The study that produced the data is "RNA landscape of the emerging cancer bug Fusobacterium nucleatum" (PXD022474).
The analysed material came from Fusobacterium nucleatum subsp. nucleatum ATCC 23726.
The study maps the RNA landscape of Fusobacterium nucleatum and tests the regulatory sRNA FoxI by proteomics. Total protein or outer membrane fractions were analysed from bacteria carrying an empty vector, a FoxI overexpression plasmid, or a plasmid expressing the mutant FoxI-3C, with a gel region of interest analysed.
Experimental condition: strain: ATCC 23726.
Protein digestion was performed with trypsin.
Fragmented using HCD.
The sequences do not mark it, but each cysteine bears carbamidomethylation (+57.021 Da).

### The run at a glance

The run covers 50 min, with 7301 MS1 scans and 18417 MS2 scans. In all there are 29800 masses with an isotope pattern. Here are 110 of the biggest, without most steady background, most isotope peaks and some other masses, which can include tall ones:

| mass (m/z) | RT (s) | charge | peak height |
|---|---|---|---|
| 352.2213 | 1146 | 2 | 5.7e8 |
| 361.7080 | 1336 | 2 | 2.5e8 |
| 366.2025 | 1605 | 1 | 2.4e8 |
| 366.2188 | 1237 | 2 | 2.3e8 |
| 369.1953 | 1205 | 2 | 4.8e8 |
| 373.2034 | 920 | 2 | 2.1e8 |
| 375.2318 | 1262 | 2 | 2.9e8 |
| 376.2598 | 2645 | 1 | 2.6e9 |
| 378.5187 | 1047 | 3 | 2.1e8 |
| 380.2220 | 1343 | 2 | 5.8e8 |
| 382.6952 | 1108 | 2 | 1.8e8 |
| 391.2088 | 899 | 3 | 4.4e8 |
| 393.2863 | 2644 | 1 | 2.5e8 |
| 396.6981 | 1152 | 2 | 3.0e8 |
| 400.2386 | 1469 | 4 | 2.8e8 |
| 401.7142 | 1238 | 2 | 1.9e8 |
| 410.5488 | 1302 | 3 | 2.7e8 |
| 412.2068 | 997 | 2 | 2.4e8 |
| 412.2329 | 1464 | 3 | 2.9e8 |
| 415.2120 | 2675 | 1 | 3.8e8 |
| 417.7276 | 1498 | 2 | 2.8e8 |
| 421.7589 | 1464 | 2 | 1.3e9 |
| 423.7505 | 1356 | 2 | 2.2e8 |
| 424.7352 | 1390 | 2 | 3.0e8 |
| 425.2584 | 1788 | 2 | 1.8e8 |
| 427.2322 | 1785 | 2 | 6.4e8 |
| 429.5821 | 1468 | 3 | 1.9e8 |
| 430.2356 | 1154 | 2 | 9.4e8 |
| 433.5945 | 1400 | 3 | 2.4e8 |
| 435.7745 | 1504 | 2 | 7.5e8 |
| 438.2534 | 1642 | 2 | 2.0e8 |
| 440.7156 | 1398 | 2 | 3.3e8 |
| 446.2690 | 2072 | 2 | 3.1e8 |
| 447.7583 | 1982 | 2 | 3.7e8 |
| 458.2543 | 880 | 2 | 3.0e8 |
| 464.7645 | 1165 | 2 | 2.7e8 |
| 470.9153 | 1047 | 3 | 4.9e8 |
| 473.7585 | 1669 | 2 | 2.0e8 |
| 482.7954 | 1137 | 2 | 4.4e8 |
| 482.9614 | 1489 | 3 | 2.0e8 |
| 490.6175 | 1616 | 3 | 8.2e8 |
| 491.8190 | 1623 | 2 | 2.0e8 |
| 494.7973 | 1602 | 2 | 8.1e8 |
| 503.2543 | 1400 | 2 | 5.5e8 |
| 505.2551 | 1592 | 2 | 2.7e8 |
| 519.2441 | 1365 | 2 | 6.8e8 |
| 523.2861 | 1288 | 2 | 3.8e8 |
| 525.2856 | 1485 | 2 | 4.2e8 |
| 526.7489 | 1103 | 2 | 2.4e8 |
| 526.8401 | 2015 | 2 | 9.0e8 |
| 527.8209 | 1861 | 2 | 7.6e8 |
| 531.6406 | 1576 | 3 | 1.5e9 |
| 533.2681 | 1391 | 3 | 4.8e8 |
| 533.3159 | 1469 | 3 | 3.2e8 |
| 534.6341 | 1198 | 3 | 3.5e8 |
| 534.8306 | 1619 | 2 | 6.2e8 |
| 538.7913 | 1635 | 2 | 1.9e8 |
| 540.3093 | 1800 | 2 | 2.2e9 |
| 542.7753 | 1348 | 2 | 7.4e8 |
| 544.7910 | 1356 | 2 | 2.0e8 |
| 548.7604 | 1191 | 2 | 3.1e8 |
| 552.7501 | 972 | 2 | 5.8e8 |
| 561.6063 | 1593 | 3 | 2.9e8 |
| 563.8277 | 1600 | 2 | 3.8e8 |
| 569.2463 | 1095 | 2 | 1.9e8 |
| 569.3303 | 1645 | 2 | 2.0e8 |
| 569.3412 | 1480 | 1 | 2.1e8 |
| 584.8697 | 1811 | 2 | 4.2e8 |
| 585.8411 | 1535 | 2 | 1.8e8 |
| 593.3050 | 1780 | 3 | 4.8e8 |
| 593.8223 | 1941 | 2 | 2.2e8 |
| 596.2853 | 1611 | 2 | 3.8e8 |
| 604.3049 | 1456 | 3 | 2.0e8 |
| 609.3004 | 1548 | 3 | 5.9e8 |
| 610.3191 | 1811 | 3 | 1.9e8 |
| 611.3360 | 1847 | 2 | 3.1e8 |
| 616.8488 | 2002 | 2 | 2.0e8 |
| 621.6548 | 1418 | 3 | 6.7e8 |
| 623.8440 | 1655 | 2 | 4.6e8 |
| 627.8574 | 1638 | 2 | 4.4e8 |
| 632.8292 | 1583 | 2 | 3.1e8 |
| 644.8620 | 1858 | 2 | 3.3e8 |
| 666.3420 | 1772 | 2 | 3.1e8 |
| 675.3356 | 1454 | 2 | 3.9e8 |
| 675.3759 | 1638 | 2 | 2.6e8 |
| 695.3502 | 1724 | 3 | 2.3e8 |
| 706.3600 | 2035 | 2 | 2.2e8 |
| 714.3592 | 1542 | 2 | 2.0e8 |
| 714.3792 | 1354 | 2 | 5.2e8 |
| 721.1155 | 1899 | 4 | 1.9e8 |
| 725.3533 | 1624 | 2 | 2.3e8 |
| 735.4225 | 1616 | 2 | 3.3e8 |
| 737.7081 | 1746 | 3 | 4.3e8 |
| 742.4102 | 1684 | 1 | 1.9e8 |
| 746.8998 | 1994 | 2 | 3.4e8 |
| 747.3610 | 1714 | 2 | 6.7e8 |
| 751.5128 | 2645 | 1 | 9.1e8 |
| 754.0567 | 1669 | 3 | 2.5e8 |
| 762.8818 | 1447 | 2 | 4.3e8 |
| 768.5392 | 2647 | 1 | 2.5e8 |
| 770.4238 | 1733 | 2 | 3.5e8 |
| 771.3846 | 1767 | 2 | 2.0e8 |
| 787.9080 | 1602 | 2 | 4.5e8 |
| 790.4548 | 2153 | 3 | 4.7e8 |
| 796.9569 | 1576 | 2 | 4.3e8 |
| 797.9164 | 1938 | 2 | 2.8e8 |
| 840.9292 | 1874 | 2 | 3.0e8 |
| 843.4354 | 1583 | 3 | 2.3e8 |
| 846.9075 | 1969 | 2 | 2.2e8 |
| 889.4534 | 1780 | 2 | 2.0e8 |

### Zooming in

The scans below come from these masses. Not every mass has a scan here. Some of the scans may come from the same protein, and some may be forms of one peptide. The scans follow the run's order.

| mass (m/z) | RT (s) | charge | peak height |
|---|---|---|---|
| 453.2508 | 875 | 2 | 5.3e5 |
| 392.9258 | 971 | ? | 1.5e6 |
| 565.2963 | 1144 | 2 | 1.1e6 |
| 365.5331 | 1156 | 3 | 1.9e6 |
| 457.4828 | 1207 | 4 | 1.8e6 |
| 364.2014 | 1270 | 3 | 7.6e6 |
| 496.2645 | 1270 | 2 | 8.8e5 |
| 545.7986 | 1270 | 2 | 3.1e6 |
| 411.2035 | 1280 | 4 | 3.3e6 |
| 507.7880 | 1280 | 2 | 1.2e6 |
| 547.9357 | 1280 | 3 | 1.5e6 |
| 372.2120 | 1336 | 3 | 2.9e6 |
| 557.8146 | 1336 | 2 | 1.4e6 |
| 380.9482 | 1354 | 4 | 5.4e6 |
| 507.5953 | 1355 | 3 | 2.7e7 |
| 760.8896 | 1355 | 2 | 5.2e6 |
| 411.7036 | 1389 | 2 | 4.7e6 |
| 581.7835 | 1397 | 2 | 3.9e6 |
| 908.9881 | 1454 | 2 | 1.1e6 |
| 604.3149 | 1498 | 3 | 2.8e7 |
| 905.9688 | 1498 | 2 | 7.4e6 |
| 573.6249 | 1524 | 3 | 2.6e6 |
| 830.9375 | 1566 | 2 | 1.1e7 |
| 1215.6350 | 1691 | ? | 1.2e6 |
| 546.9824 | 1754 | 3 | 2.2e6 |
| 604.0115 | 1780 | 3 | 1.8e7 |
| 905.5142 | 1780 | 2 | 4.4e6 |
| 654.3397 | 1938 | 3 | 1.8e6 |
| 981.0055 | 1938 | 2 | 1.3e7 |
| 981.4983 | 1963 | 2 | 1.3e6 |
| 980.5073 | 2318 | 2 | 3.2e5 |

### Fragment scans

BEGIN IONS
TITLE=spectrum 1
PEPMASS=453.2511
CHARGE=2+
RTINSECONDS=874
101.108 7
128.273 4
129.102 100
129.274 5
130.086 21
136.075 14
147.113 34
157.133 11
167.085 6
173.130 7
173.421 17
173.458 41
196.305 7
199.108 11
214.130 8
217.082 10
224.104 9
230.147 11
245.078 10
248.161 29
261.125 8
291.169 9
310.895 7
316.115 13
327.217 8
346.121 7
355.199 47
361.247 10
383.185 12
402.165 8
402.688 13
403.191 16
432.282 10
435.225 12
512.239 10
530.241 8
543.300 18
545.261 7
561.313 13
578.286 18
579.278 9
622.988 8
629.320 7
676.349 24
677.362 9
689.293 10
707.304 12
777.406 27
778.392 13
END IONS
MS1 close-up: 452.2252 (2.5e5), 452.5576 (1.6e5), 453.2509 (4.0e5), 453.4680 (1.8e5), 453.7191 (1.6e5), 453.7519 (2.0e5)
Annotated peaks: {"147.113": "y1+ +K", "248.161": "y2+ +T", "361.247": "y3+ +L", "432.282": "y4+ +A", "561.313": "y5+ +E", "676.349": "y6+ +N[Deamidated]", "777.406": "y7+ +T", "230.147": "b2+ +KT", "545.261": "b5+ +N[Deamidated]EA", "129.102": "y1-H2O+", "130.086": "y1-NH3+", "101.108": "a1+", "316.115": "internal N[Deamidated]EA"}
Rank 1: KTN[Deamidated]EALTK
Probability correct: 0.95

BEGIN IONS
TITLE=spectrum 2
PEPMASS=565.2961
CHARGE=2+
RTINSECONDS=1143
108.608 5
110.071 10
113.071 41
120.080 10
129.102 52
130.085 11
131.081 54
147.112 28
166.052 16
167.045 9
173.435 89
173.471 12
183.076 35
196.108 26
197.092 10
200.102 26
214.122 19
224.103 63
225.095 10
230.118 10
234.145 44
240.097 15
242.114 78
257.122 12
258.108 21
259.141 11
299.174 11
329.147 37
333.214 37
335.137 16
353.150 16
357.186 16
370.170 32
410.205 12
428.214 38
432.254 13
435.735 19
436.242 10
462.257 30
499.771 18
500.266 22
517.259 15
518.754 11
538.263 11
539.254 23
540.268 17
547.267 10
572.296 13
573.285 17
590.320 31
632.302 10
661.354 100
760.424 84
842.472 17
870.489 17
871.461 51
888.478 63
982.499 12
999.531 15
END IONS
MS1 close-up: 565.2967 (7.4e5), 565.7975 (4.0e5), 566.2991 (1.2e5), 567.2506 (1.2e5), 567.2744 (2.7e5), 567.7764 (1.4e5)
Annotated peaks: {"147.112": "y1+ +K", "234.145": "y2+ +S", "333.214": "y3+ +V", "462.257": "y4+ +E", "590.320": "y5+ +Q", "661.354": "y6+ +A", "760.424": "y7+ +V", "888.478": "y8+ +Q", "242.114": "b2+ +[Acetyl]-AQ", "370.170": "b3+ +Q", "129.102": "y1-H2O+", "130.085": "y1-NH3+", "572.296": "y5-H2O+", "573.285": "y5-NH3+", "871.461": "y8-NH3+", "435.735": "y8-H2O++", "499.771": "y9-H2O++", "500.266": "y9-NH3++", "224.103": "b2-H2O+", "353.150": "b3-NH3+", "214.122": "a2+", "200.102": "internal AQ", "240.097": "internal QE-H2O", "258.108": "internal QE", "299.174": "internal QVA", "329.147": "internal AQE", "428.214": "internal VAQE"}
Rank 1: [Acetyl]-AQQVAQEVSK
Probability correct: 0.85

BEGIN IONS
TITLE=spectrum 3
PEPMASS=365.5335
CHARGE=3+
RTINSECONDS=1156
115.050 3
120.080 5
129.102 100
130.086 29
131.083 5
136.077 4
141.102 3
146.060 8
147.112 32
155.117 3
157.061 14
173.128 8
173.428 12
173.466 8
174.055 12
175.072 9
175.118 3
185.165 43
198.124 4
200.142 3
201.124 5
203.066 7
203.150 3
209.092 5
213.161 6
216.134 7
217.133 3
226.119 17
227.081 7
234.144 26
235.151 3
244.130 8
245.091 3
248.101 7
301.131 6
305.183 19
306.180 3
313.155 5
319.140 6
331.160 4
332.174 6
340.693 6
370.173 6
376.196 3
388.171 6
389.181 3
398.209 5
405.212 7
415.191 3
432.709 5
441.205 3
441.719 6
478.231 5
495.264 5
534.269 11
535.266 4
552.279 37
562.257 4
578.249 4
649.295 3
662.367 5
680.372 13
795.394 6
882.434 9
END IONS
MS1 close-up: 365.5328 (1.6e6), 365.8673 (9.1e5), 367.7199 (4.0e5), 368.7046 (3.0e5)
Annotated peaks: {"147.112": "y1+ +K", "234.144": "y2+ +S", "305.183": "y3+ +A", "495.264": "y4+ +W[Trp->Kynurenin]", "552.279": "y5+ +G", "680.372": "y6+ +K", "340.693": "y6++", "795.394": "y7+ +D", "398.209": "y7++", "882.434": "y8+ +S", "441.719": "y8++", "213.161": "b2+ +VL", "129.102": "y1-H2O+", "130.086": "y1-NH3+", "216.134": "y2-H2O+", "478.231": "y4-NH3+", "534.269": "y5-H2O+", "662.367": "y6-H2O+", "332.174": "y6-NH3++", "432.709": "y8-H2O++", "185.165": "a2+", "173.128": "internal LS-CO", "175.072": "internal SD-CO", "201.124": "internal LS", "203.066": "internal SD", "244.130": "internal DK", "319.140": "internal GW[Trp->Kynurenin]A", "331.160": "internal SDK"}
Rank 1: VLSDKGW[Trp->Kynurenin]ASK
Probability correct: 0.90

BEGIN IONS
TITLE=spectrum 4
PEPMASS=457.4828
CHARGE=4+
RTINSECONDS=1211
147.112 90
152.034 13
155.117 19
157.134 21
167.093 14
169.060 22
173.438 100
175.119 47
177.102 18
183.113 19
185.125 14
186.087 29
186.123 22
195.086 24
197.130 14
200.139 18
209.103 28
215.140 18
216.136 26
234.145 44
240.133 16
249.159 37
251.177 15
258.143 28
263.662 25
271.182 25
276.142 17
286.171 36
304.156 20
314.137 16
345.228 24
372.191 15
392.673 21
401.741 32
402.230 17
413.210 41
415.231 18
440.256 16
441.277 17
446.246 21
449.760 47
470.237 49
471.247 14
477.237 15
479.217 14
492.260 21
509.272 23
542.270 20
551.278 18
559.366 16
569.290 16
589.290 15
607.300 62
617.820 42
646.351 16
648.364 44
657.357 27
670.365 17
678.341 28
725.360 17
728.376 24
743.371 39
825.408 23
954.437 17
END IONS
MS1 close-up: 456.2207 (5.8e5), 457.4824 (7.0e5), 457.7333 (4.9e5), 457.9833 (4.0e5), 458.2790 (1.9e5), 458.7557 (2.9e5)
Annotated peaks: {"147.112": "y1+ +K", "413.210": "y3+ +HE", "470.237": "y4+ +G", "607.300": "y5+ +H", "304.156": "y5++", "678.341": "y6+ +A", "825.408": "y7+ +F", "477.237": "y8++ +Q", "186.123": "b2+ +GK", "670.365": "b6+", "258.143": "y2-H2O+", "589.290": "y5-H2O+"}
Rank 1: GKYLHAGFQFAHGHEK
Probability correct: 0.99

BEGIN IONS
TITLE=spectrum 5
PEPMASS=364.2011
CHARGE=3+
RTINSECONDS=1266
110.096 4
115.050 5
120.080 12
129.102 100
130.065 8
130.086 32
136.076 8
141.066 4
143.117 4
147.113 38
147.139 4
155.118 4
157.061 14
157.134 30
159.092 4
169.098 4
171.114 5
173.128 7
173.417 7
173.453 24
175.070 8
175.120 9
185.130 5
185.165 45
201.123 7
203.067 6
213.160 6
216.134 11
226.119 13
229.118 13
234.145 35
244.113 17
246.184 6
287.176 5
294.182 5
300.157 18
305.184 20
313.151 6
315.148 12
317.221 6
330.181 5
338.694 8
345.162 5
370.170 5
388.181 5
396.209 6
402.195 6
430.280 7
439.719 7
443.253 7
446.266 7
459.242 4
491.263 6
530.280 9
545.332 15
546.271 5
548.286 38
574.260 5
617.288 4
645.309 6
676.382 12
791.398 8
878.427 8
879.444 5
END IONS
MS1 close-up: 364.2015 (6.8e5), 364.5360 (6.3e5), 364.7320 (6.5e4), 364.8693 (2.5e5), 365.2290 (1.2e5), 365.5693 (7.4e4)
Relative to scan 3, this peptide measures about 4.00 Da lighter. Shared peaks include that scan's b2+, y1+, y2+ and y3+. Shifted by that mass, divided by the ion's charge: scan 3's y4+ to 491.263, y5+ to 548.286, y6+ to 676.382, y6++ to 338.694, y7+ to 791.398.
Annotated peaks: {"147.113": "y1+ +K", "234.145": "y2+ +S", "305.184": "y3+ +A", "491.263": "y4+ +W", "548.286": "y5+ +G", "676.382": "y6+ +K", "338.694": "y6++", "791.398": "y7+ +D", "396.209": "y7++", "878.427": "y8+ +S", "439.719": "y8++", "213.160": "b2+ +VL", "129.102": "y1-H2O+", "130.086": "y1-NH3+", "216.134": "y2-H2O+", "287.176": "y3-H2O+", "530.280": "y5-H2O+", "330.181": "y6-NH3++", "185.165": "a2+", "315.148": "internal GWA", "388.181": "internal SDKG", "159.092": "imm. W"}
Rank 1: VLSDKGWASK
Probability correct: 0.99

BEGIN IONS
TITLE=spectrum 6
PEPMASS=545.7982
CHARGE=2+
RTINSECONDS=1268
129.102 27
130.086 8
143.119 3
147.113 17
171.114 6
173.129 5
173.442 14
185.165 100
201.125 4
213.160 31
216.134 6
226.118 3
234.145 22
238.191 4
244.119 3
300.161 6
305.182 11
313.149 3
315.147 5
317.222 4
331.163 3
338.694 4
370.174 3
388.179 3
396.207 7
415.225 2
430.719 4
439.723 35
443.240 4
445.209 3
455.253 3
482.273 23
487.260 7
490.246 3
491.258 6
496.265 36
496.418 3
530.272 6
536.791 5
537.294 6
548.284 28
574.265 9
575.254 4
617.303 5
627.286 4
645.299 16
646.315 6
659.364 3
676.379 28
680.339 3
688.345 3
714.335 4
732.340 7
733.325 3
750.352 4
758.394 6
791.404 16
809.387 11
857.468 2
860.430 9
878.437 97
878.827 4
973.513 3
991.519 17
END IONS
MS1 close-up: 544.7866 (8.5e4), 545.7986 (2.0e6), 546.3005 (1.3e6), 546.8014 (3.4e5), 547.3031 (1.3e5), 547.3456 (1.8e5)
The same neutral mass as scan 5, at another charge and at about the same time. The peaks in common include scan 5's y4+, y5+, y6+, y6++, y7+, y7++, y8+ and y8++.
Annotated peaks: {"147.113": "y1+ +K", "234.145": "y2+ +S", "305.182": "y3+ +A", "491.258": "y4+ +W", "548.284": "y5+ +G", "676.379": "y6+ +K", "338.694": "y6++", "791.404": "y7+ +D", "396.207": "y7++", "878.437": "y8+ +S", "439.723": "y8++", "991.519": "y9+ +L", "496.265": "y9++", "213.160": "b2+ +VL", "415.225": "b4+ +SD", "129.102": "y1-H2O+", "130.086": "y1-NH3+", "216.134": "y2-H2O+", "530.272": "y5-H2O+", "860.430": "y8-H2O+", "430.719": "y8-H2O++", "973.513": "y9-H2O+", "487.260": "y9-H2O++", "185.165": "a2+", "536.791": "precursor-H2O++", "173.129": "internal LS-CO", "201.125": "internal LS", "313.149": "internal SDK-H2O", "315.147": "internal GWA", "331.163": "internal SDK", "443.240": "internal KGWA", "537.294": "precursor-H2O++ isotope"}
Rank 1: VLSDKGWASK
Probability correct: 0.99

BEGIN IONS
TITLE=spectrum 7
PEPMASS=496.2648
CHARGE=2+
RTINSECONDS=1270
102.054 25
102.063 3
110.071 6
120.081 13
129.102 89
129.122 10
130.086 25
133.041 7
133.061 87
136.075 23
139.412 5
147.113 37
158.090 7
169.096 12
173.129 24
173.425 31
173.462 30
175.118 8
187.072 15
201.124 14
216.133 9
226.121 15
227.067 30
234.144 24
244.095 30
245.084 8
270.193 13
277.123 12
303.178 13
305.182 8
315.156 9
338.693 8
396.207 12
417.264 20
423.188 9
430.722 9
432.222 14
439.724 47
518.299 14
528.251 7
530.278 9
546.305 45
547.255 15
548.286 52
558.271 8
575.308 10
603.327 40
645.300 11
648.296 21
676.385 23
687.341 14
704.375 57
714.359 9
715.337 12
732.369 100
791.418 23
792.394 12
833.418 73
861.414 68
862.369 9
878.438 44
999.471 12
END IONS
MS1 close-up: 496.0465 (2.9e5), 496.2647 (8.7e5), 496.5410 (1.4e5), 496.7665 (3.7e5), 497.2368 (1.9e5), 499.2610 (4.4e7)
Compared with scan 5, the neutral mass is about 99.07 Da lighter. The two peak together, so the shorter may have broken off the longer in the ion source. The peaks in common include that scan's y2+, y3+, y5+, y6+, y6++, y7++, y8+ and y8++.
Annotated peaks: {"147.113": "y1+ +K", "234.144": "y2+ +S", "305.182": "y3+ +A", "548.286": "y5+ +GW", "676.385": "y6+ +K", "338.693": "y6++", "791.418": "y7+ +D", "396.207": "y7++", "878.438": "y8+ +S", "439.724": "y8++", "201.124": "b2+ +LS", "687.341": "b6+", "129.102": "y1-H2O+", "130.086": "y1-NH3+", "216.133": "y2-H2O+", "530.278": "y5-H2O+", "861.414": "y8-NH3+", "430.722": "y8-H2O++", "173.129": "a2+"}
Rank 1: LSDKGWASK
Probability correct: 0.99

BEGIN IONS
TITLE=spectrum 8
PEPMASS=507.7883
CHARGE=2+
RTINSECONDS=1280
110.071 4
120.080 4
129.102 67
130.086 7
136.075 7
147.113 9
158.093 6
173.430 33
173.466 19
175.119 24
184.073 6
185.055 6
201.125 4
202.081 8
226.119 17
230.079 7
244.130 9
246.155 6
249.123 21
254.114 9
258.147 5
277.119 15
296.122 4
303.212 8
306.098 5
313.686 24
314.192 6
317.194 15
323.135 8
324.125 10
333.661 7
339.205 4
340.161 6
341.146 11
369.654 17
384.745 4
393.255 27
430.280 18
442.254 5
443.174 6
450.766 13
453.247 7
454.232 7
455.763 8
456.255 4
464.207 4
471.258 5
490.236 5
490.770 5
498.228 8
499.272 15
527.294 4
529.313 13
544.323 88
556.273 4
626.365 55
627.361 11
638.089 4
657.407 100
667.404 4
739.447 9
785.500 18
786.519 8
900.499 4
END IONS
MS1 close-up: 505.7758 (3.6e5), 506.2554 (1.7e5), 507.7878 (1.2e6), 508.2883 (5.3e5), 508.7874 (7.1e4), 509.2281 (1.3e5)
Annotated peaks: {"175.119": "y1+ +R", "246.155": "y2+ +A", "317.194": "y3+ +A", "430.280": "y4+ +L", "544.323": "y5+ +N", "657.407": "y6+ +L", "785.500": "y7+ +K", "393.255": "y7++", "450.766": "y8++ +D", "230.079": "b2+ +ND", "471.258": "b4+ +KL", "158.093": "y1-NH3+", "527.294": "y5-NH3+", "384.745": "y7-NH3++", "442.254": "y8-NH3++", "340.161": "b3-H2O+", "341.146": "b3-NH3+", "453.247": "b4-H2O+", "454.232": "b4-NH3+", "202.081": "a2+", "499.272": "precursor-NH3++", "244.130": "internal DK"}
Rank 1: NDKLNLAAR
Probability correct: 0.99

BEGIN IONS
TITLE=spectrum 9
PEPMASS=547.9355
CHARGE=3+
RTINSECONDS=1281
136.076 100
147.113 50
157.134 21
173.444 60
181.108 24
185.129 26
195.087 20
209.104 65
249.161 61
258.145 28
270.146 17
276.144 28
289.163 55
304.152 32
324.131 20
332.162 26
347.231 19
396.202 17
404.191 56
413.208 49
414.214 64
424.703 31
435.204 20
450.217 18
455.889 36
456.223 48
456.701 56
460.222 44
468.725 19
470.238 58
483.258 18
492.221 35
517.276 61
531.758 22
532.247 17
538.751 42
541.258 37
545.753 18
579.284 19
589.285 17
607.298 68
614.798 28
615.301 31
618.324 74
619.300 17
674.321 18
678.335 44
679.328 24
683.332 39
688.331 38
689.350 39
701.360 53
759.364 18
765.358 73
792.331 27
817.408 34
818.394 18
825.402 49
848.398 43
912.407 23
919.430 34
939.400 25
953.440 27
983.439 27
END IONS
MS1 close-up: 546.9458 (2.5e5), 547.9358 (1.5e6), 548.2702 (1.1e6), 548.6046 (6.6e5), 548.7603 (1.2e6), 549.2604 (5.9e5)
Relative to scan 4, the neutral mass is about 185.12 Da lighter. Shared peaks include scan 4's y1+, y3+, y4+, y5+, y5++, y6+ and y7+.
Annotated peaks: {"147.113": "y1+ +K", "413.208": "y3+ +HE", "470.238": "y4+ +G", "607.298": "y5+ +H", "304.152": "y5++", "678.335": "y6+ +A", "825.402": "y7+ +F", "953.440": "y8+ +Q", "579.284": "y10++ +GF", "614.798": "y11++ +A", "683.332": "y12++ +H", "455.889": "y12+++", "414.214": "b3+ +YLH", "689.350": "b6+ +AGF", "817.408": "b7+ +Q", "615.301": "b11++", "258.145": "y2-H2O+", "589.285": "y5-H2O+", "404.191": "y7-H2O++", "468.725": "y8-NH3++", "674.321": "y12-H2O++", "396.202": "b3-H2O+", "249.161": "a2+", "181.108": "internal HA-CO", "195.087": "internal HG", "209.104": "internal HA", "324.131": "internal GHE", "136.076": "imm. Y", "456.223": "y12+++ isotope"}
Rank 1: YLHAGFQFAHGHEK
Probability correct: 0.99
Another precursor seems to contribute: IAM[Oxidation]M[Oxidation]TLDGGR (2+), giving b2+ 185.129, y3+ 289.163, y5+ 517.276, y6+ 618.324, y7+ 765.358, y9+ 983.439

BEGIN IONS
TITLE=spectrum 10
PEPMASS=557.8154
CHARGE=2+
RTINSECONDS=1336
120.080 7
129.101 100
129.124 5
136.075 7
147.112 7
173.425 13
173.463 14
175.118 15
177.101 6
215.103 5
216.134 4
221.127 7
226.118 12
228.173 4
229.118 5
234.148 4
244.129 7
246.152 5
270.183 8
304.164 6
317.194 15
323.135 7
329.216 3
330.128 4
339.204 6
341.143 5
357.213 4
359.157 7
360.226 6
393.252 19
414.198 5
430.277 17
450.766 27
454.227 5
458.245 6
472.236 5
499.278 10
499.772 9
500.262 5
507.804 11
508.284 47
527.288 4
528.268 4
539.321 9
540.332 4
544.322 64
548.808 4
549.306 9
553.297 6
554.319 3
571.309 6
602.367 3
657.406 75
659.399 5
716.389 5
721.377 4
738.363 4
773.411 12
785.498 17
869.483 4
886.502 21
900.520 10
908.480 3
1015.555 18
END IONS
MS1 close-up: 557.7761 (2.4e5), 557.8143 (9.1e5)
Against scan 8, the neutral mass is about 100.05 Da heavier. The peaks in common include scan 8's y2+, y3+, y4+, y5+, y6+, y7+, y7++ and y8++. Shifted by that mass: that scan's b2+ to 330.128 (b3+ here), b4+ to 571.309 (b5+ here).
Annotated peaks: {"175.118": "y1+ +R", "246.152": "y2+ +A", "317.194": "y3+ +A", "430.277": "y4+ +L", "544.322": "y5+ +N", "657.406": "y6+ +L", "785.498": "y7+ +K", "393.252": "y7++", "900.520": "y8+ +D", "450.766": "y8++", "1015.555": "y9+ +N[Deamidated]", "508.284": "y9++", "215.103": "b2+ +VN[Deamidated]", "330.128": "b3+ +D", "571.309": "b5+ +KL", "869.483": "b8+ +NLA", "527.288": "y5-NH3+", "499.278": "y9-H2O++", "499.772": "y9-NH3++", "553.297": "b5-H2O+", "548.808": "precursor-H2O++", "549.306": "precursor-NH3++", "216.134": "internal DK-CO", "244.129": "internal DK", "357.213": "internal DKL", "359.157": "internal N[Deamidated]DK"}
Rank 1: VN[Deamidated]DKLNLAAR
Probability correct: 0.99

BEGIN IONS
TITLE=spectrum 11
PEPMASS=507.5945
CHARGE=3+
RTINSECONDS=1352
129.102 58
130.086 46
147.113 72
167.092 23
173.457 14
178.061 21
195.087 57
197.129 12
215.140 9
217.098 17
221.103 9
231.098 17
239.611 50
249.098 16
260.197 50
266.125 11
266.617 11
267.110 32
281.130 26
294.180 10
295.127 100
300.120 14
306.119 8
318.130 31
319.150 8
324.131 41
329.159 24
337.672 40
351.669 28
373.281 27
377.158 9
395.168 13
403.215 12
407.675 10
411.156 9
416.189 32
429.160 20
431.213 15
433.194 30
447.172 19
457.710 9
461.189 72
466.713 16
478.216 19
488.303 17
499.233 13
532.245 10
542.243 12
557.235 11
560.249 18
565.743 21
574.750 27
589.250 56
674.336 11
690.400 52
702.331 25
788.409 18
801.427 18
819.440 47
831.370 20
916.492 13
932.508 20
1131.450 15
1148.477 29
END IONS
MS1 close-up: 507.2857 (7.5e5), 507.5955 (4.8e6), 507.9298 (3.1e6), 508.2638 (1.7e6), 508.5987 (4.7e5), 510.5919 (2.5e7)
Annotated peaks: {"147.113": "y1+ +K", "260.197": "y2+ +L", "373.281": "y3+ +I", "488.303": "y4+ +D", "690.400": "y6+ +TT", "819.440": "y7+ +E", "195.087": "b2+ +GH", "324.131": "b3+ +E", "461.189": "b4+ +H", "231.098": "b4++", "589.250": "b5+ +Q", "295.127": "b5++", "702.331": "b6+ +L", "351.669": "b6++", "831.370": "b7+ +E", "416.189": "b7++", "466.713": "b8++ +T", "574.750": "b10++ +TD", "129.102": "y1-H2O+", "130.086": "y1-NH3+", "801.427": "y7-H2O+", "306.119": "b3-H2O+", "407.675": "b7-NH3++", "457.710": "b8-H2O++", "565.743": "b10-H2O++", "167.092": "a2+", "433.194": "a4+", "674.336": "a6+", "249.098": "internal HE-H2O", "266.125": "internal HQ", "267.110": "internal HE", "300.120": "internal TTD-H2O", "318.130": "internal TTD", "377.158": "internal EHQ-H2O", "395.168": "internal EHQ", "431.213": "internal TTDI", "447.172": "internal ETTD"}
Rank 1: GHEHQLETTDILK
Probability correct: 0.99

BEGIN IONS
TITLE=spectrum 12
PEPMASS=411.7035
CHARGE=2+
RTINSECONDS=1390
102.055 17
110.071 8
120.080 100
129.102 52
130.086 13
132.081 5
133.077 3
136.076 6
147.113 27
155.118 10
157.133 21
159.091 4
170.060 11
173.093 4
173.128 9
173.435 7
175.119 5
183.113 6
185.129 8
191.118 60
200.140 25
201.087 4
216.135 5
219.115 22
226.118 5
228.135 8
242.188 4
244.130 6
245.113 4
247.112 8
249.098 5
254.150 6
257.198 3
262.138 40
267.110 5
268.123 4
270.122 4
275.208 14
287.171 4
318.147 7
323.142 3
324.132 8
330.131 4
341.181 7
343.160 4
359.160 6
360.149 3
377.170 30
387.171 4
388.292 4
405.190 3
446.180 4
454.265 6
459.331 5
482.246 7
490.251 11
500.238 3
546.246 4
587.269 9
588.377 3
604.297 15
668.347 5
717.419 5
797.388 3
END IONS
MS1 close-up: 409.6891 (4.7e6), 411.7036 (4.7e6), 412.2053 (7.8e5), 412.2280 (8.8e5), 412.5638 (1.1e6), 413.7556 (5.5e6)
Annotated peaks: {"147.113": "y1+ +K", "262.138": "y2+ +D", "377.170": "y3+ +D", "490.251": "y4+ +I", "604.297": "y5+ +N", "219.115": "b2+ +AF", "129.102": "y1-H2O+", "130.086": "y1-NH3+", "244.130": "y2-H2O+", "245.113": "y2-NH3+", "359.160": "y3-H2O+", "587.269": "y5-NH3+", "191.118": "a2+", "200.140": "internal NI-CO", "228.135": "internal NI", "343.160": "internal NID", "120.080": "imm. F"}
Rank 1: AFNIDDK
Probability correct: 0.98

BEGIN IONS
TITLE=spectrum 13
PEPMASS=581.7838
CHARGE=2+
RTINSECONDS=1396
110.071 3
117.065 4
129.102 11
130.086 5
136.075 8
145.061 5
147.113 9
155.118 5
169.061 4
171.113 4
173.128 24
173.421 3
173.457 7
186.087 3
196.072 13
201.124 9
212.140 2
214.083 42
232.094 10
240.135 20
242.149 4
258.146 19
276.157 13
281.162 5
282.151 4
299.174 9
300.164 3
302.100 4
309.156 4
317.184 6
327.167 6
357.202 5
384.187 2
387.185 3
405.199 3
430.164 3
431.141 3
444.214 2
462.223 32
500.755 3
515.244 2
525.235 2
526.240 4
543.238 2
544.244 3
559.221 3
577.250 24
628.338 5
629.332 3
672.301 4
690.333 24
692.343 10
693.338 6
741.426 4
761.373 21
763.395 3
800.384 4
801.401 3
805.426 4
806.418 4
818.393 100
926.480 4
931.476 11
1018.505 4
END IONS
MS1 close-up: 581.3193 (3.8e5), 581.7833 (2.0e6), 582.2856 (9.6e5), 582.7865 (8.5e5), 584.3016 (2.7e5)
Annotated peaks: {"147.113": "y1+ +K", "276.157": "y2+ +E", "405.199": "y3+ +E", "462.223": "y4+ +G", "577.250": "y5+ +N[Deamidated]", "690.333": "y6+ +L", "761.373": "y7+ +A", "818.393": "y8+ +G", "931.476": "y9+ +L", "1018.505": "y10+ +S", "145.061": "b2+ +GS", "232.094": "b3+ +S", "129.102": "y1-H2O+", "130.086": "y1-NH3+", "258.146": "y2-H2O+", "387.185": "y3-H2O+", "444.214": "y4-H2O+", "800.384": "y8-H2O+", "500.755": "y10-H2O++", "214.083": "b3-H2O+", "327.167": "b4-H2O+", "384.187": "b5-H2O+", "117.065": "a2+", "171.113": "internal LG", "173.128": "internal SL-CO", "201.124": "internal SL", "242.149": "internal LGA", "302.100": "internal N[Deamidated]GE", "431.141": "internal N[Deamidated]GEE"}
Rank 1: GSSLGALN[Deamidated]GEEK
Probability correct: 0.99

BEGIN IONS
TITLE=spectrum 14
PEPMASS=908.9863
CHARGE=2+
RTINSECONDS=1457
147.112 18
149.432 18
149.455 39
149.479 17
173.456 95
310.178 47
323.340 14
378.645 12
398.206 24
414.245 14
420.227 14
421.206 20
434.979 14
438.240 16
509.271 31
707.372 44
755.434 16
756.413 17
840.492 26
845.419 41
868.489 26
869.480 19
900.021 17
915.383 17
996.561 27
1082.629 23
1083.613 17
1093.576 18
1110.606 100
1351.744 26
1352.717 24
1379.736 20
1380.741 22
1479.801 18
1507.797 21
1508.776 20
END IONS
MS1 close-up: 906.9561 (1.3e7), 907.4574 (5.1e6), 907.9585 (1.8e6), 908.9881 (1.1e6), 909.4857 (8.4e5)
Annotated peaks: {"147.112": "y1+ +K", "310.178": "y2+ +Y", "438.240": "y3+ +Q", "509.271": "y4+ +A", "707.372": "y6+ +PT", "414.245": "b4+", "868.489": "b8+", "996.561": "b10+ +GA", "1110.606": "b11+ +N", "1379.736": "b14+ +PTA", "1507.797": "b15+ +Q", "420.227": "y3-H2O+", "421.206": "y3-NH3+", "1093.576": "b11-NH3+", "1351.744": "a14+", "1479.801": "a15+", "398.206": "internal PTAQ", "1380.741": "b14+ isotope"}
Rank 1: RLSGNLNIGANPTAQYK
Probability correct: 0.99

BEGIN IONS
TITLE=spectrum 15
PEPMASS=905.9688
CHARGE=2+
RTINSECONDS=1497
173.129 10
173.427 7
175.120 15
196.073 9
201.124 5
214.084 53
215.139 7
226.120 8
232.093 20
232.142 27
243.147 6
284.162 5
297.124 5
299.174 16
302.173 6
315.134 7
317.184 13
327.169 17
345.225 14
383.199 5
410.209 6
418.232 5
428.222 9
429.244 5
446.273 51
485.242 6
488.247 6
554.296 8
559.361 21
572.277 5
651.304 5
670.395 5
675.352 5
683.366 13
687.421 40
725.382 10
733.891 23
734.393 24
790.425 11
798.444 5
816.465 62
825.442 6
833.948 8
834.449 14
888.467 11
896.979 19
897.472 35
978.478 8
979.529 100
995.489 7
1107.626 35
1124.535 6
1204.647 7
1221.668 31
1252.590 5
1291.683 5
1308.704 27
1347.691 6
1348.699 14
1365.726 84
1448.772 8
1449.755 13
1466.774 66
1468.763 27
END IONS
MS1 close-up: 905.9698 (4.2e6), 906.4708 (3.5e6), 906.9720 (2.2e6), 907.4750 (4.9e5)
Annotated peaks: {"175.120": "y1+ +R", "232.142": "y2+ +G", "345.225": "y3+ +L", "446.273": "y4+ +T", "559.361": "y5+ +I", "687.421": "y6+ +Q", "816.465": "y7+ +E", "979.529": "y8+ +Y", "1107.626": "y9+ +K", "1221.668": "y10+ +N", "1308.704": "y11+ +S", "1365.726": "y12+ +G", "683.366": "y12++", "1466.774": "y13+ +T", "733.891": "y13++", "790.425": "y14++ +L", "833.948": "y15++ +S", "232.093": "b3+ +GSS", "995.489": "b10+", "1124.535": "b11+ +E", "1252.590": "b12+ +Q", "429.244": "y4-NH3+", "670.395": "y6-NH3+", "798.444": "y7-H2O+", "1204.647": "y10-NH3+", "1291.683": "y11-NH3+", "1348.699": "y12-NH3+", "1448.772": "y13-H2O+", "1449.755": "y13-NH3+", "725.382": "y13-NH3++", "825.442": "y15-NH3++", "214.084": "b3-H2O+", "327.169": "b4-H2O+", "428.222": "b5-H2O+", "485.242": "b6-H2O+", "572.277": "b7-H2O+", "896.979": "precursor-H2O++", "897.472": "precursor-NH3++", "173.129": "internal SL-CO", "201.124": "internal SL", "215.139": "internal LT", "243.147": "internal NK", "284.162": "internal SLT-H2O", "302.173": "internal SLT", "734.393": "y13++ isotope", "834.449": "y15++ isotope"}
Rank 1: GSSLTGSNKYEQITLGR
Probability correct: 0.99

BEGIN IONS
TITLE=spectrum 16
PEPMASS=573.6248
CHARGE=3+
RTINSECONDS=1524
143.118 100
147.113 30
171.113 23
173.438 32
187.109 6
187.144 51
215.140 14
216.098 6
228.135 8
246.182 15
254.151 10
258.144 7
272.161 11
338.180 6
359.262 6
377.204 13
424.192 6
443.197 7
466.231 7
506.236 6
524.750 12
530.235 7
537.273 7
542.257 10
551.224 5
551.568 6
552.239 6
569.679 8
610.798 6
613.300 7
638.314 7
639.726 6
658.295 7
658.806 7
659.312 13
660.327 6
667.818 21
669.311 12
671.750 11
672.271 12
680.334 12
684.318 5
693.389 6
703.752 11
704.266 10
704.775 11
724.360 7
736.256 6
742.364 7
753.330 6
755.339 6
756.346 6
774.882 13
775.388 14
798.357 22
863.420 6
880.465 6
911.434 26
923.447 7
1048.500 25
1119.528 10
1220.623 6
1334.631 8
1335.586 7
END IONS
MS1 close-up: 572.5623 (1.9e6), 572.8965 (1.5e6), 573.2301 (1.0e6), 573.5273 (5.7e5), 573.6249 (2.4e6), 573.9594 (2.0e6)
Annotated peaks: {"147.113": "y1+ +K", "377.204": "y3+ +TE", "506.236": "y4+ +E", "669.311": "y5+ +Y", "798.357": "y6+ +E", "911.434": "y7+ +I", "1048.500": "y8+ +H", "524.750": "y8++", "1119.528": "y9+ +A", "610.798": "y10++ +T", "1334.631": "y11+ +N", "667.818": "y11++", "724.360": "y12++ +I", "774.882": "y13++ +T", "171.113": "b2+ +GI", "272.161": "b3+ +T", "258.144": "y2-H2O+", "658.806": "y11-H2O++", "659.312": "y11-NH3++", "254.151": "b3-H2O+", "143.118": "a2+", "187.144": "internal IT-CO", "215.140": "internal IT", "216.098": "internal NT", "228.135": "internal IN", "424.192": "internal NTAH", "775.388": "y13++ isotope"}
Rank 1: GITINTAHIEYETEK
Probability correct: 0.99

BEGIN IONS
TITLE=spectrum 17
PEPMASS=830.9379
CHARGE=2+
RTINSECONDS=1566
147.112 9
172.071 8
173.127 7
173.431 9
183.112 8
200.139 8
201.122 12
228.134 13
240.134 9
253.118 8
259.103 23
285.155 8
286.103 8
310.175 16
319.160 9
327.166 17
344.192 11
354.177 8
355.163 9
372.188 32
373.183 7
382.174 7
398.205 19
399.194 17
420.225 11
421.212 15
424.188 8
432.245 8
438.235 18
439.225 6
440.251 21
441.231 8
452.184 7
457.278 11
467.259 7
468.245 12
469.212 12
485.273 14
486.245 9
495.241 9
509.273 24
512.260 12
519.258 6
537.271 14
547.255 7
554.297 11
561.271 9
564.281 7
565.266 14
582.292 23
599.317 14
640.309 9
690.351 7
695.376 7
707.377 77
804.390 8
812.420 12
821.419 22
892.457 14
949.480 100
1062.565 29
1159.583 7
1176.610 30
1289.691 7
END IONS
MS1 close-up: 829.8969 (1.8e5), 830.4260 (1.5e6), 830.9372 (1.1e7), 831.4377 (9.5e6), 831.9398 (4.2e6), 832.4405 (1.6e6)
Relative to scan 14, the neutral mass is about 156.10 Da lighter. Shared peaks include scan 14's y1+, y2+, y3+, y4+ and y6+.
Annotated peaks: {"147.112": "y1+ +K", "310.175": "y2+ +Y", "438.235": "y3+ +Q", "509.273": "y4+ +A", "707.377": "y6+ +PT", "821.419": "y7+ +N", "892.457": "y8+ +A", "949.480": "y9+ +G", "1062.565": "y10+ +I", "1176.610": "y11+ +N", "1289.691": "y12+ +L", "201.122": "b2+ +LS", "372.188": "b4+ +GN", "485.273": "b5+ +L", "599.317": "b6+ +N", "420.225": "y3-H2O+", "421.212": "y3-NH3+", "690.351": "y6-NH3+", "804.390": "y7-NH3+", "1159.583": "y11-NH3+", "183.112": "b2-H2O+", "240.134": "b3-H2O+", "354.177": "b4-H2O+", "355.163": "b4-NH3+", "467.259": "b5-H2O+", "468.245": "b5-NH3+", "582.292": "b6-NH3+", "695.376": "b7-NH3+", "173.127": "a2+", "344.192": "a4+", "457.278": "a5+", "172.071": "internal GN", "200.139": "internal NL-CO", "228.134": "internal NL", "259.103": "internal SGN", "285.155": "internal GNL", "398.205": "internal PTAQ", "561.271": "internal PTAQY"}
Rank 1: LSGNLNIGANPTAQYK
Probability correct: 0.99

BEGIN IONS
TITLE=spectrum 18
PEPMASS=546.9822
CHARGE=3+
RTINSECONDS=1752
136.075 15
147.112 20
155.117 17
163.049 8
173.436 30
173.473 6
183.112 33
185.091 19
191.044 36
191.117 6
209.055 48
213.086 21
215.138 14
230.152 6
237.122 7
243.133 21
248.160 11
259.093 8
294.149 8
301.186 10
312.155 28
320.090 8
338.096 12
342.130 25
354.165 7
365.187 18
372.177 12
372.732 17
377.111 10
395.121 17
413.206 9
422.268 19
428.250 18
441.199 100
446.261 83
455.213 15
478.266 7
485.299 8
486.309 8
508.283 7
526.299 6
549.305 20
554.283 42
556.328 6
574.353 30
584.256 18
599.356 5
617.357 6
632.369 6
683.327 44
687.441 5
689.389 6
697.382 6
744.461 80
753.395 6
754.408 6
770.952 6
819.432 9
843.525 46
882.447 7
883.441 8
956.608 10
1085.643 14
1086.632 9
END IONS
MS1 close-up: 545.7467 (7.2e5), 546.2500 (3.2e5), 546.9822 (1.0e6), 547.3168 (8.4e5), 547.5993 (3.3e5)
Annotated peaks: {"147.112": "y1+ +K", "248.160": "y2+ +T", "446.261": "y4+ +PT", "574.353": "y5+ +K", "687.441": "y6+ +I", "744.461": "y7+ +G", "372.732": "y7++", "843.525": "y8+ +V", "422.268": "y8++", "956.608": "y9+ +I", "1085.643": "y10+ +E", "183.112": "b2+ +[Delta:H(2)C(2)]-VG", "312.155": "b3+ +E", "441.199": "b4+ +E", "554.283": "b5+ +I", "683.327": "b6+ +E", "230.152": "y2-H2O+", "428.250": "y4-H2O+", "294.149": "b3-H2O+", "155.117": "a2+", "215.138": "internal EI-CO", "243.133": "internal EI", "259.093": "internal EE", "354.165": "internal EEI-H2O", "372.177": "internal EEI"}
Rank 1: [Delta:H(2)C(2)]-VGEEIEIVGIKPTTK
Probability correct: 0.90

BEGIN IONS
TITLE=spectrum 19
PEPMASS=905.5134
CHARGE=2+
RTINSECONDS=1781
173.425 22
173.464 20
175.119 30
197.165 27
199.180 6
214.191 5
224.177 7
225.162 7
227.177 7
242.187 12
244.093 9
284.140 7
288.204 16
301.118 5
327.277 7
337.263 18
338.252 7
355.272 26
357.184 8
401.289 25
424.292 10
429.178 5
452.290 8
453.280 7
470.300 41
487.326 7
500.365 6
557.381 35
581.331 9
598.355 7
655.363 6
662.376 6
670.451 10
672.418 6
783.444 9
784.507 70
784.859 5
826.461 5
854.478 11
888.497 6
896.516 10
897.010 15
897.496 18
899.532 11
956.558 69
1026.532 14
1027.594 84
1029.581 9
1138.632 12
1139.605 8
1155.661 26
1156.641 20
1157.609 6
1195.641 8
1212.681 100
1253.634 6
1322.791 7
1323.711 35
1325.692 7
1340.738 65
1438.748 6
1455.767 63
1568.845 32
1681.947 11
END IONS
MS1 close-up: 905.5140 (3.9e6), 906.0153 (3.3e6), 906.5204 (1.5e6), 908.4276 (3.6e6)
Annotated peaks: {"175.119": "y1+ +R", "288.204": "y2+ +L", "401.289": "y3+ +L", "500.365": "y4+ +V", "557.381": "y5+ +G", "784.507": "y7+ +NI", "899.532": "y8+ +D", "956.558": "y9+ +G", "1027.594": "y10+ +A", "1155.661": "y11+ +Q", "1212.681": "y12+ +G", "1340.738": "y13+ +Q", "1455.767": "y14+ +D", "1568.845": "y15+ +L", "1681.947": "y16+ +L", "242.187": "b2+ +KL", "355.272": "b3+ +L", "470.300": "b4+ +D", "598.355": "b5+ +Q", "783.444": "b7+ +GQ", "854.478": "b8+ +A", "1026.532": "b10+ +GD", "1138.632": "y11-NH3+", "1195.641": "y12-NH3+", "1323.711": "y13-NH3+", "1438.748": "y14-NH3+", "224.177": "b2-H2O+", "225.162": "b2-NH3+", "337.263": "b3-H2O+", "338.252": "b3-NH3+", "452.290": "b4-H2O+", "453.280": "b4-NH3+", "581.331": "b5-NH3+", "214.191": "a2+", "327.277": "a3+", "896.516": "precursor-H2O++", "897.010": "precursor-NH3++", "199.180": "internal LL-CO", "227.177": "internal LL", "244.093": "internal DQ", "301.118": "internal DQG", "429.178": "internal DQGQ"}
Rank 1: KLLDQGQAGDNIGVLLR
Probability correct: 0.99

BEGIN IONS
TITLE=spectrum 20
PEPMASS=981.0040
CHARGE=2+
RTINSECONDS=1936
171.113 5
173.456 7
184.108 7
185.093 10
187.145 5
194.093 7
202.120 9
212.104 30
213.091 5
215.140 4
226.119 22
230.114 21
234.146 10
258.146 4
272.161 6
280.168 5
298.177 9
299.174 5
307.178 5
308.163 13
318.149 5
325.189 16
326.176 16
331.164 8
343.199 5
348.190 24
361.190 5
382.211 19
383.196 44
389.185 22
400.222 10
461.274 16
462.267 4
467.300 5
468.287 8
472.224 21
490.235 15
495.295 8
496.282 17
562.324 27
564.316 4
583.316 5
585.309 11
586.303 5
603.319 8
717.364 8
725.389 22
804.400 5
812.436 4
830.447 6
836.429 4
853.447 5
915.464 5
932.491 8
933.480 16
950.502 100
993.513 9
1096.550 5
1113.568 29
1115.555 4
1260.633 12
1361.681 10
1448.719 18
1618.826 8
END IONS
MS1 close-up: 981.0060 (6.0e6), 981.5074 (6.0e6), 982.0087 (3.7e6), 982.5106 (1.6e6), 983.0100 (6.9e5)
Annotated peaks: {"234.146": "y2+ +SK", "348.190": "y3+ +N", "461.274": "y4+ +I", "562.324": "y5+ +T", "725.389": "y6+ +Y", "853.447": "y7+ +Q", "950.502": "y8+ +P", "1113.568": "y9+ +Y", "1260.633": "y10+ +F", "1361.681": "y11+ +T", "1448.719": "y12+ +S", "1618.826": "y14+ +GL", "230.114": "b2+ +QT", "343.199": "b3+ +I", "400.222": "b4+ +G", "331.164": "y3-NH3+", "836.429": "y7-NH3+", "932.491": "y8-H2O+", "933.480": "y8-NH3+", "1096.550": "y9-NH3+", "212.104": "b2-H2O+", "213.091": "b2-NH3+", "325.189": "b3-H2O+", "326.176": "b3-NH3+", "382.211": "b4-H2O+", "383.196": "b4-NH3+", "495.295": "b5-H2O+", "496.282": "b5-NH3+", "583.316": "b6-NH3+", "830.447": "b8-H2O+", "993.513": "b9-H2O+", "202.120": "a2+", "171.113": "internal IG", "187.145": "internal TI-CO", "215.140": "internal TI", "226.119": "internal PQ", "258.146": "internal GLS", "272.161": "internal TIG", "389.185": "internal YPQ", "490.235": "internal PQYT", "603.319": "internal PQYTI", "717.364": "internal PQYTIN"}
Rank 1: QTIGLSTFYPQYTINSK
Probability correct: 0.99

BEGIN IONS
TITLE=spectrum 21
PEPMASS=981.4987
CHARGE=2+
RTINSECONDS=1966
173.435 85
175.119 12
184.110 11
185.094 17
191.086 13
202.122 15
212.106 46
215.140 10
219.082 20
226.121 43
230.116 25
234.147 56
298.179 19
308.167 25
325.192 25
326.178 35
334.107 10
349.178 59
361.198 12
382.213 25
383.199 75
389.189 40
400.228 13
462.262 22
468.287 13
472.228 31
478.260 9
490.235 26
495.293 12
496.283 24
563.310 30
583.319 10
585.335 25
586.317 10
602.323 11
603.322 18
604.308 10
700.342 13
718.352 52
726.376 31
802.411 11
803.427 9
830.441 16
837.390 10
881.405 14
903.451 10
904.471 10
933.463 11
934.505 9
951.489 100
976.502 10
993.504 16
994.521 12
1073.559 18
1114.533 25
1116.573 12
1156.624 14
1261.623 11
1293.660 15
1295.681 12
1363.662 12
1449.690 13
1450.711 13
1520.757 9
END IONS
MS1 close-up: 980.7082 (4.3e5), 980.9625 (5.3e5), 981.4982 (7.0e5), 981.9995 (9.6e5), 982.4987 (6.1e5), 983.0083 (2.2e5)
Against scan 20, the neutral mass is about 0.99 Da heavier. Recurring here: scan 20's b2+, b4+ and y2+. Shifted by that mass: scan 20's y3+ to 349.178, y4+ to 462.262, y5+ to 563.310, y6+ to 726.376, y8+ to 951.489.
Annotated peaks: {"234.147": "y2+ +SK", "349.178": "y3+ +N[Deamidated]", "462.262": "y4+ +I", "563.310": "y5+ +T", "726.376": "y6+ +Y", "951.489": "y8+ +PQ", "1261.623": "y10+ +FY", "230.116": "b2+ +QT", "400.228": "b4+ +IG", "212.106": "b2-H2O+", "325.192": "b3-H2O+", "326.178": "b3-NH3+", "382.213": "b4-H2O+", "383.199": "b4-NH3+", "495.293": "b5-H2O+", "496.283": "b5-NH3+", "583.319": "b6-NH3+", "830.441": "b8-H2O+", "993.504": "b9-H2O+", "202.122": "a2+", "215.140": "internal TI", "226.121": "internal PQ", "389.189": "internal YPQ", "490.235": "internal PQYT", "603.322": "internal PQYTI", "718.352": "internal PQYTIN[Deamidated]"}
Rank 1: QTIGLSTFYPQYTIN[Deamidated]SK
Probability correct: 0.99

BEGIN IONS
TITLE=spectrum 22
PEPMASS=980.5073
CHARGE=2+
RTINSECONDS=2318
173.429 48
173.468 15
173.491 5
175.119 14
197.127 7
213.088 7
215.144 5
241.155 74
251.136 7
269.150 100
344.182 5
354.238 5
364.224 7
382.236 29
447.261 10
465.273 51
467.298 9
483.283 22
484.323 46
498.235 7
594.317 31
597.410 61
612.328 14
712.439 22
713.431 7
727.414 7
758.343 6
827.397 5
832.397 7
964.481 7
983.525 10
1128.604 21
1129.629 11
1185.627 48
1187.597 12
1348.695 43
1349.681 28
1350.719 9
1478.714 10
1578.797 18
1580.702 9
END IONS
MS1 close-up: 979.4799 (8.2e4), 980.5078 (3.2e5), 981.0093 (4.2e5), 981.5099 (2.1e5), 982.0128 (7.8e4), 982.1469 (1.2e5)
Annotated peaks: {"175.119": "y1+ +R", "484.323": "y4+ +PVI", "597.410": "y5+ +I", "712.439": "y6+ +D", "1128.604": "y10+", "1185.627": "y11+ +G", "1348.695": "y12+ +Y", "1578.797": "y14+ +TE", "269.150": "b2+ +[Delta:H(2)C(2)]-EL", "382.236": "b3+ +L", "483.283": "b4+ +T", "612.328": "b5+ +E", "832.397": "b7+ +YG", "467.298": "y4-NH3+", "251.136": "b2-H2O+", "364.224": "b3-H2O+", "465.273": "b4-H2O+", "594.317": "b5-H2O+", "241.155": "a2+", "354.238": "a3+", "344.182": "internal LTE"}
Rank 1: [Delta:H(2)C(2)]-ELLTEYGFPGDDIPVIR
Probability correct: 0.85

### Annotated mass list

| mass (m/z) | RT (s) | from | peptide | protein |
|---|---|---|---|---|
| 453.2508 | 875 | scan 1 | KTN[Deamidated]EALTK | Outer membrane protein transport protein, Ompp1/FadL/TodX family (D5RA45) |
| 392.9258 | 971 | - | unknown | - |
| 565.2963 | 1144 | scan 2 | [Acetyl]-AQQVAQEVSK | Outer membrane protein transport protein, Ompp1/FadL/TodX family (D5RA45) |
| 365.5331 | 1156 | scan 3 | VLSDKGW[Trp->Kynurenin]ASK | tuf |
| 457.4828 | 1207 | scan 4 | GKYLHAGFQFAHGHEK | Outer membrane protein transport protein, Ompp1/FadL/TodX family (D5RA45) |
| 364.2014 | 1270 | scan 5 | VLSDKGWASK | tuf |
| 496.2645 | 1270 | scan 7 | LSDKGWASK | tuf |
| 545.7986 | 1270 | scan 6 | VLSDKGWASK | tuf |
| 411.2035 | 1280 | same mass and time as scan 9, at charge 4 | YLHAGFQFAHGHEK | Outer membrane protein transport protein, Ompp1/FadL/TodX family (D5RA45) |
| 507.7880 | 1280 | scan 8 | NDKLNLAAR | Outer membrane protein transport protein, Ompp1/FadL/TodX family (D5RA45) |
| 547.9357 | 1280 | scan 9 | YLHAGFQFAHGHEK | Outer membrane protein transport protein, Ompp1/FadL/TodX family (D5RA45) |
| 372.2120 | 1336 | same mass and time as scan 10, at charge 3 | VN[Deamidated]DKLNLAAR | Outer membrane protein transport protein, Ompp1/FadL/TodX family (D5RA45) |
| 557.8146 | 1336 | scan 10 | VN[Deamidated]DKLNLAAR | Outer membrane protein transport protein, Ompp1/FadL/TodX family (D5RA45) |
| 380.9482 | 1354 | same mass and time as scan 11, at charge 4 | GHEHQLETTDILK | Outer membrane protein transport protein, Ompp1/FadL/TodX family (D5RA45) |
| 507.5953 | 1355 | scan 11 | GHEHQLETTDILK | Outer membrane protein transport protein, Ompp1/FadL/TodX family (D5RA45) |
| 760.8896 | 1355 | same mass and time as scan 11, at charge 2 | GHEHQLETTDILK | Outer membrane protein transport protein, Ompp1/FadL/TodX family (D5RA45) |
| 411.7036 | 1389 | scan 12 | AFNIDDK | Outer membrane protein transport protein, Ompp1/FadL/TodX family (D5RA45) |
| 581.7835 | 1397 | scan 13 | GSSLGALN[Deamidated]GEEK | tuf |
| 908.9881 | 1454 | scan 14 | RLSGNLNIGANPTAQYK | Outer membrane protein transport protein, Ompp1/FadL/TodX family (D5RA45) |
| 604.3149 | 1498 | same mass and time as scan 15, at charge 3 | GSSLTGSNKYEQITLGR | Outer membrane protein transport protein, Ompp1/FadL/TodX family (D5RA45) |
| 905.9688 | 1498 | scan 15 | GSSLTGSNKYEQITLGR | Outer membrane protein transport protein, Ompp1/FadL/TodX family (D5RA45) |
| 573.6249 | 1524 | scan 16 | GITINTAHIEYETEK | tuf |
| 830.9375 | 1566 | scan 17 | LSGNLNIGANPTAQYK | Outer membrane protein transport protein, Ompp1/FadL/TodX family (D5RA45) |
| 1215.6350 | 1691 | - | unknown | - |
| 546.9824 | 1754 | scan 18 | [Delta:H(2)C(2)]-VGEEIEIVGIKPTTK | tuf |
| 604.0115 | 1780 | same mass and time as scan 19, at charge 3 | KLLDQGQAGDNIGVLLR | tuf |
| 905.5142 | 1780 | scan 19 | KLLDQGQAGDNIGVLLR | tuf |
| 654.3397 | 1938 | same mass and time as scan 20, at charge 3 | QTIGLSTFYPQYTINSK | Outer membrane protein transport protein, Ompp1/FadL/TodX family (D5RA45) |
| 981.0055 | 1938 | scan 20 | QTIGLSTFYPQYTINSK | Outer membrane protein transport protein, Ompp1/FadL/TodX family (D5RA45) |
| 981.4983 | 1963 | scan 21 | QTIGLSTFYPQYTIN[Deamidated]SK | Outer membrane protein transport protein, Ompp1/FadL/TodX family (D5RA45) |
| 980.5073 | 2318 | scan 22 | [Delta:H(2)C(2)]-ELLTEYGFPGDDIPVIR | tuf |

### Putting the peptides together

- Scans 1, 2, 4, 8, 9, 10, 11, 12, 14, 15, 17, 20 and 21: 12 peptides of Outer membrane protein transport protein, Ompp1/FadL/TodX family (HMPREF0397_0080, D5RA45). These scans cover residues 58-73, 142-165, 180-196, 200-209, 232-239, 275-284 and 297-326 of its 483 residues.
- Scans 3, 5, 6, 7, 13, 16, 18, 19 and 22: 7 peptides of Elongation factor Tu (tuf, Q8R603). These scans cover residues 35-44, 60-74, 156-184, 239-253 and 264-280 of its 394 residues.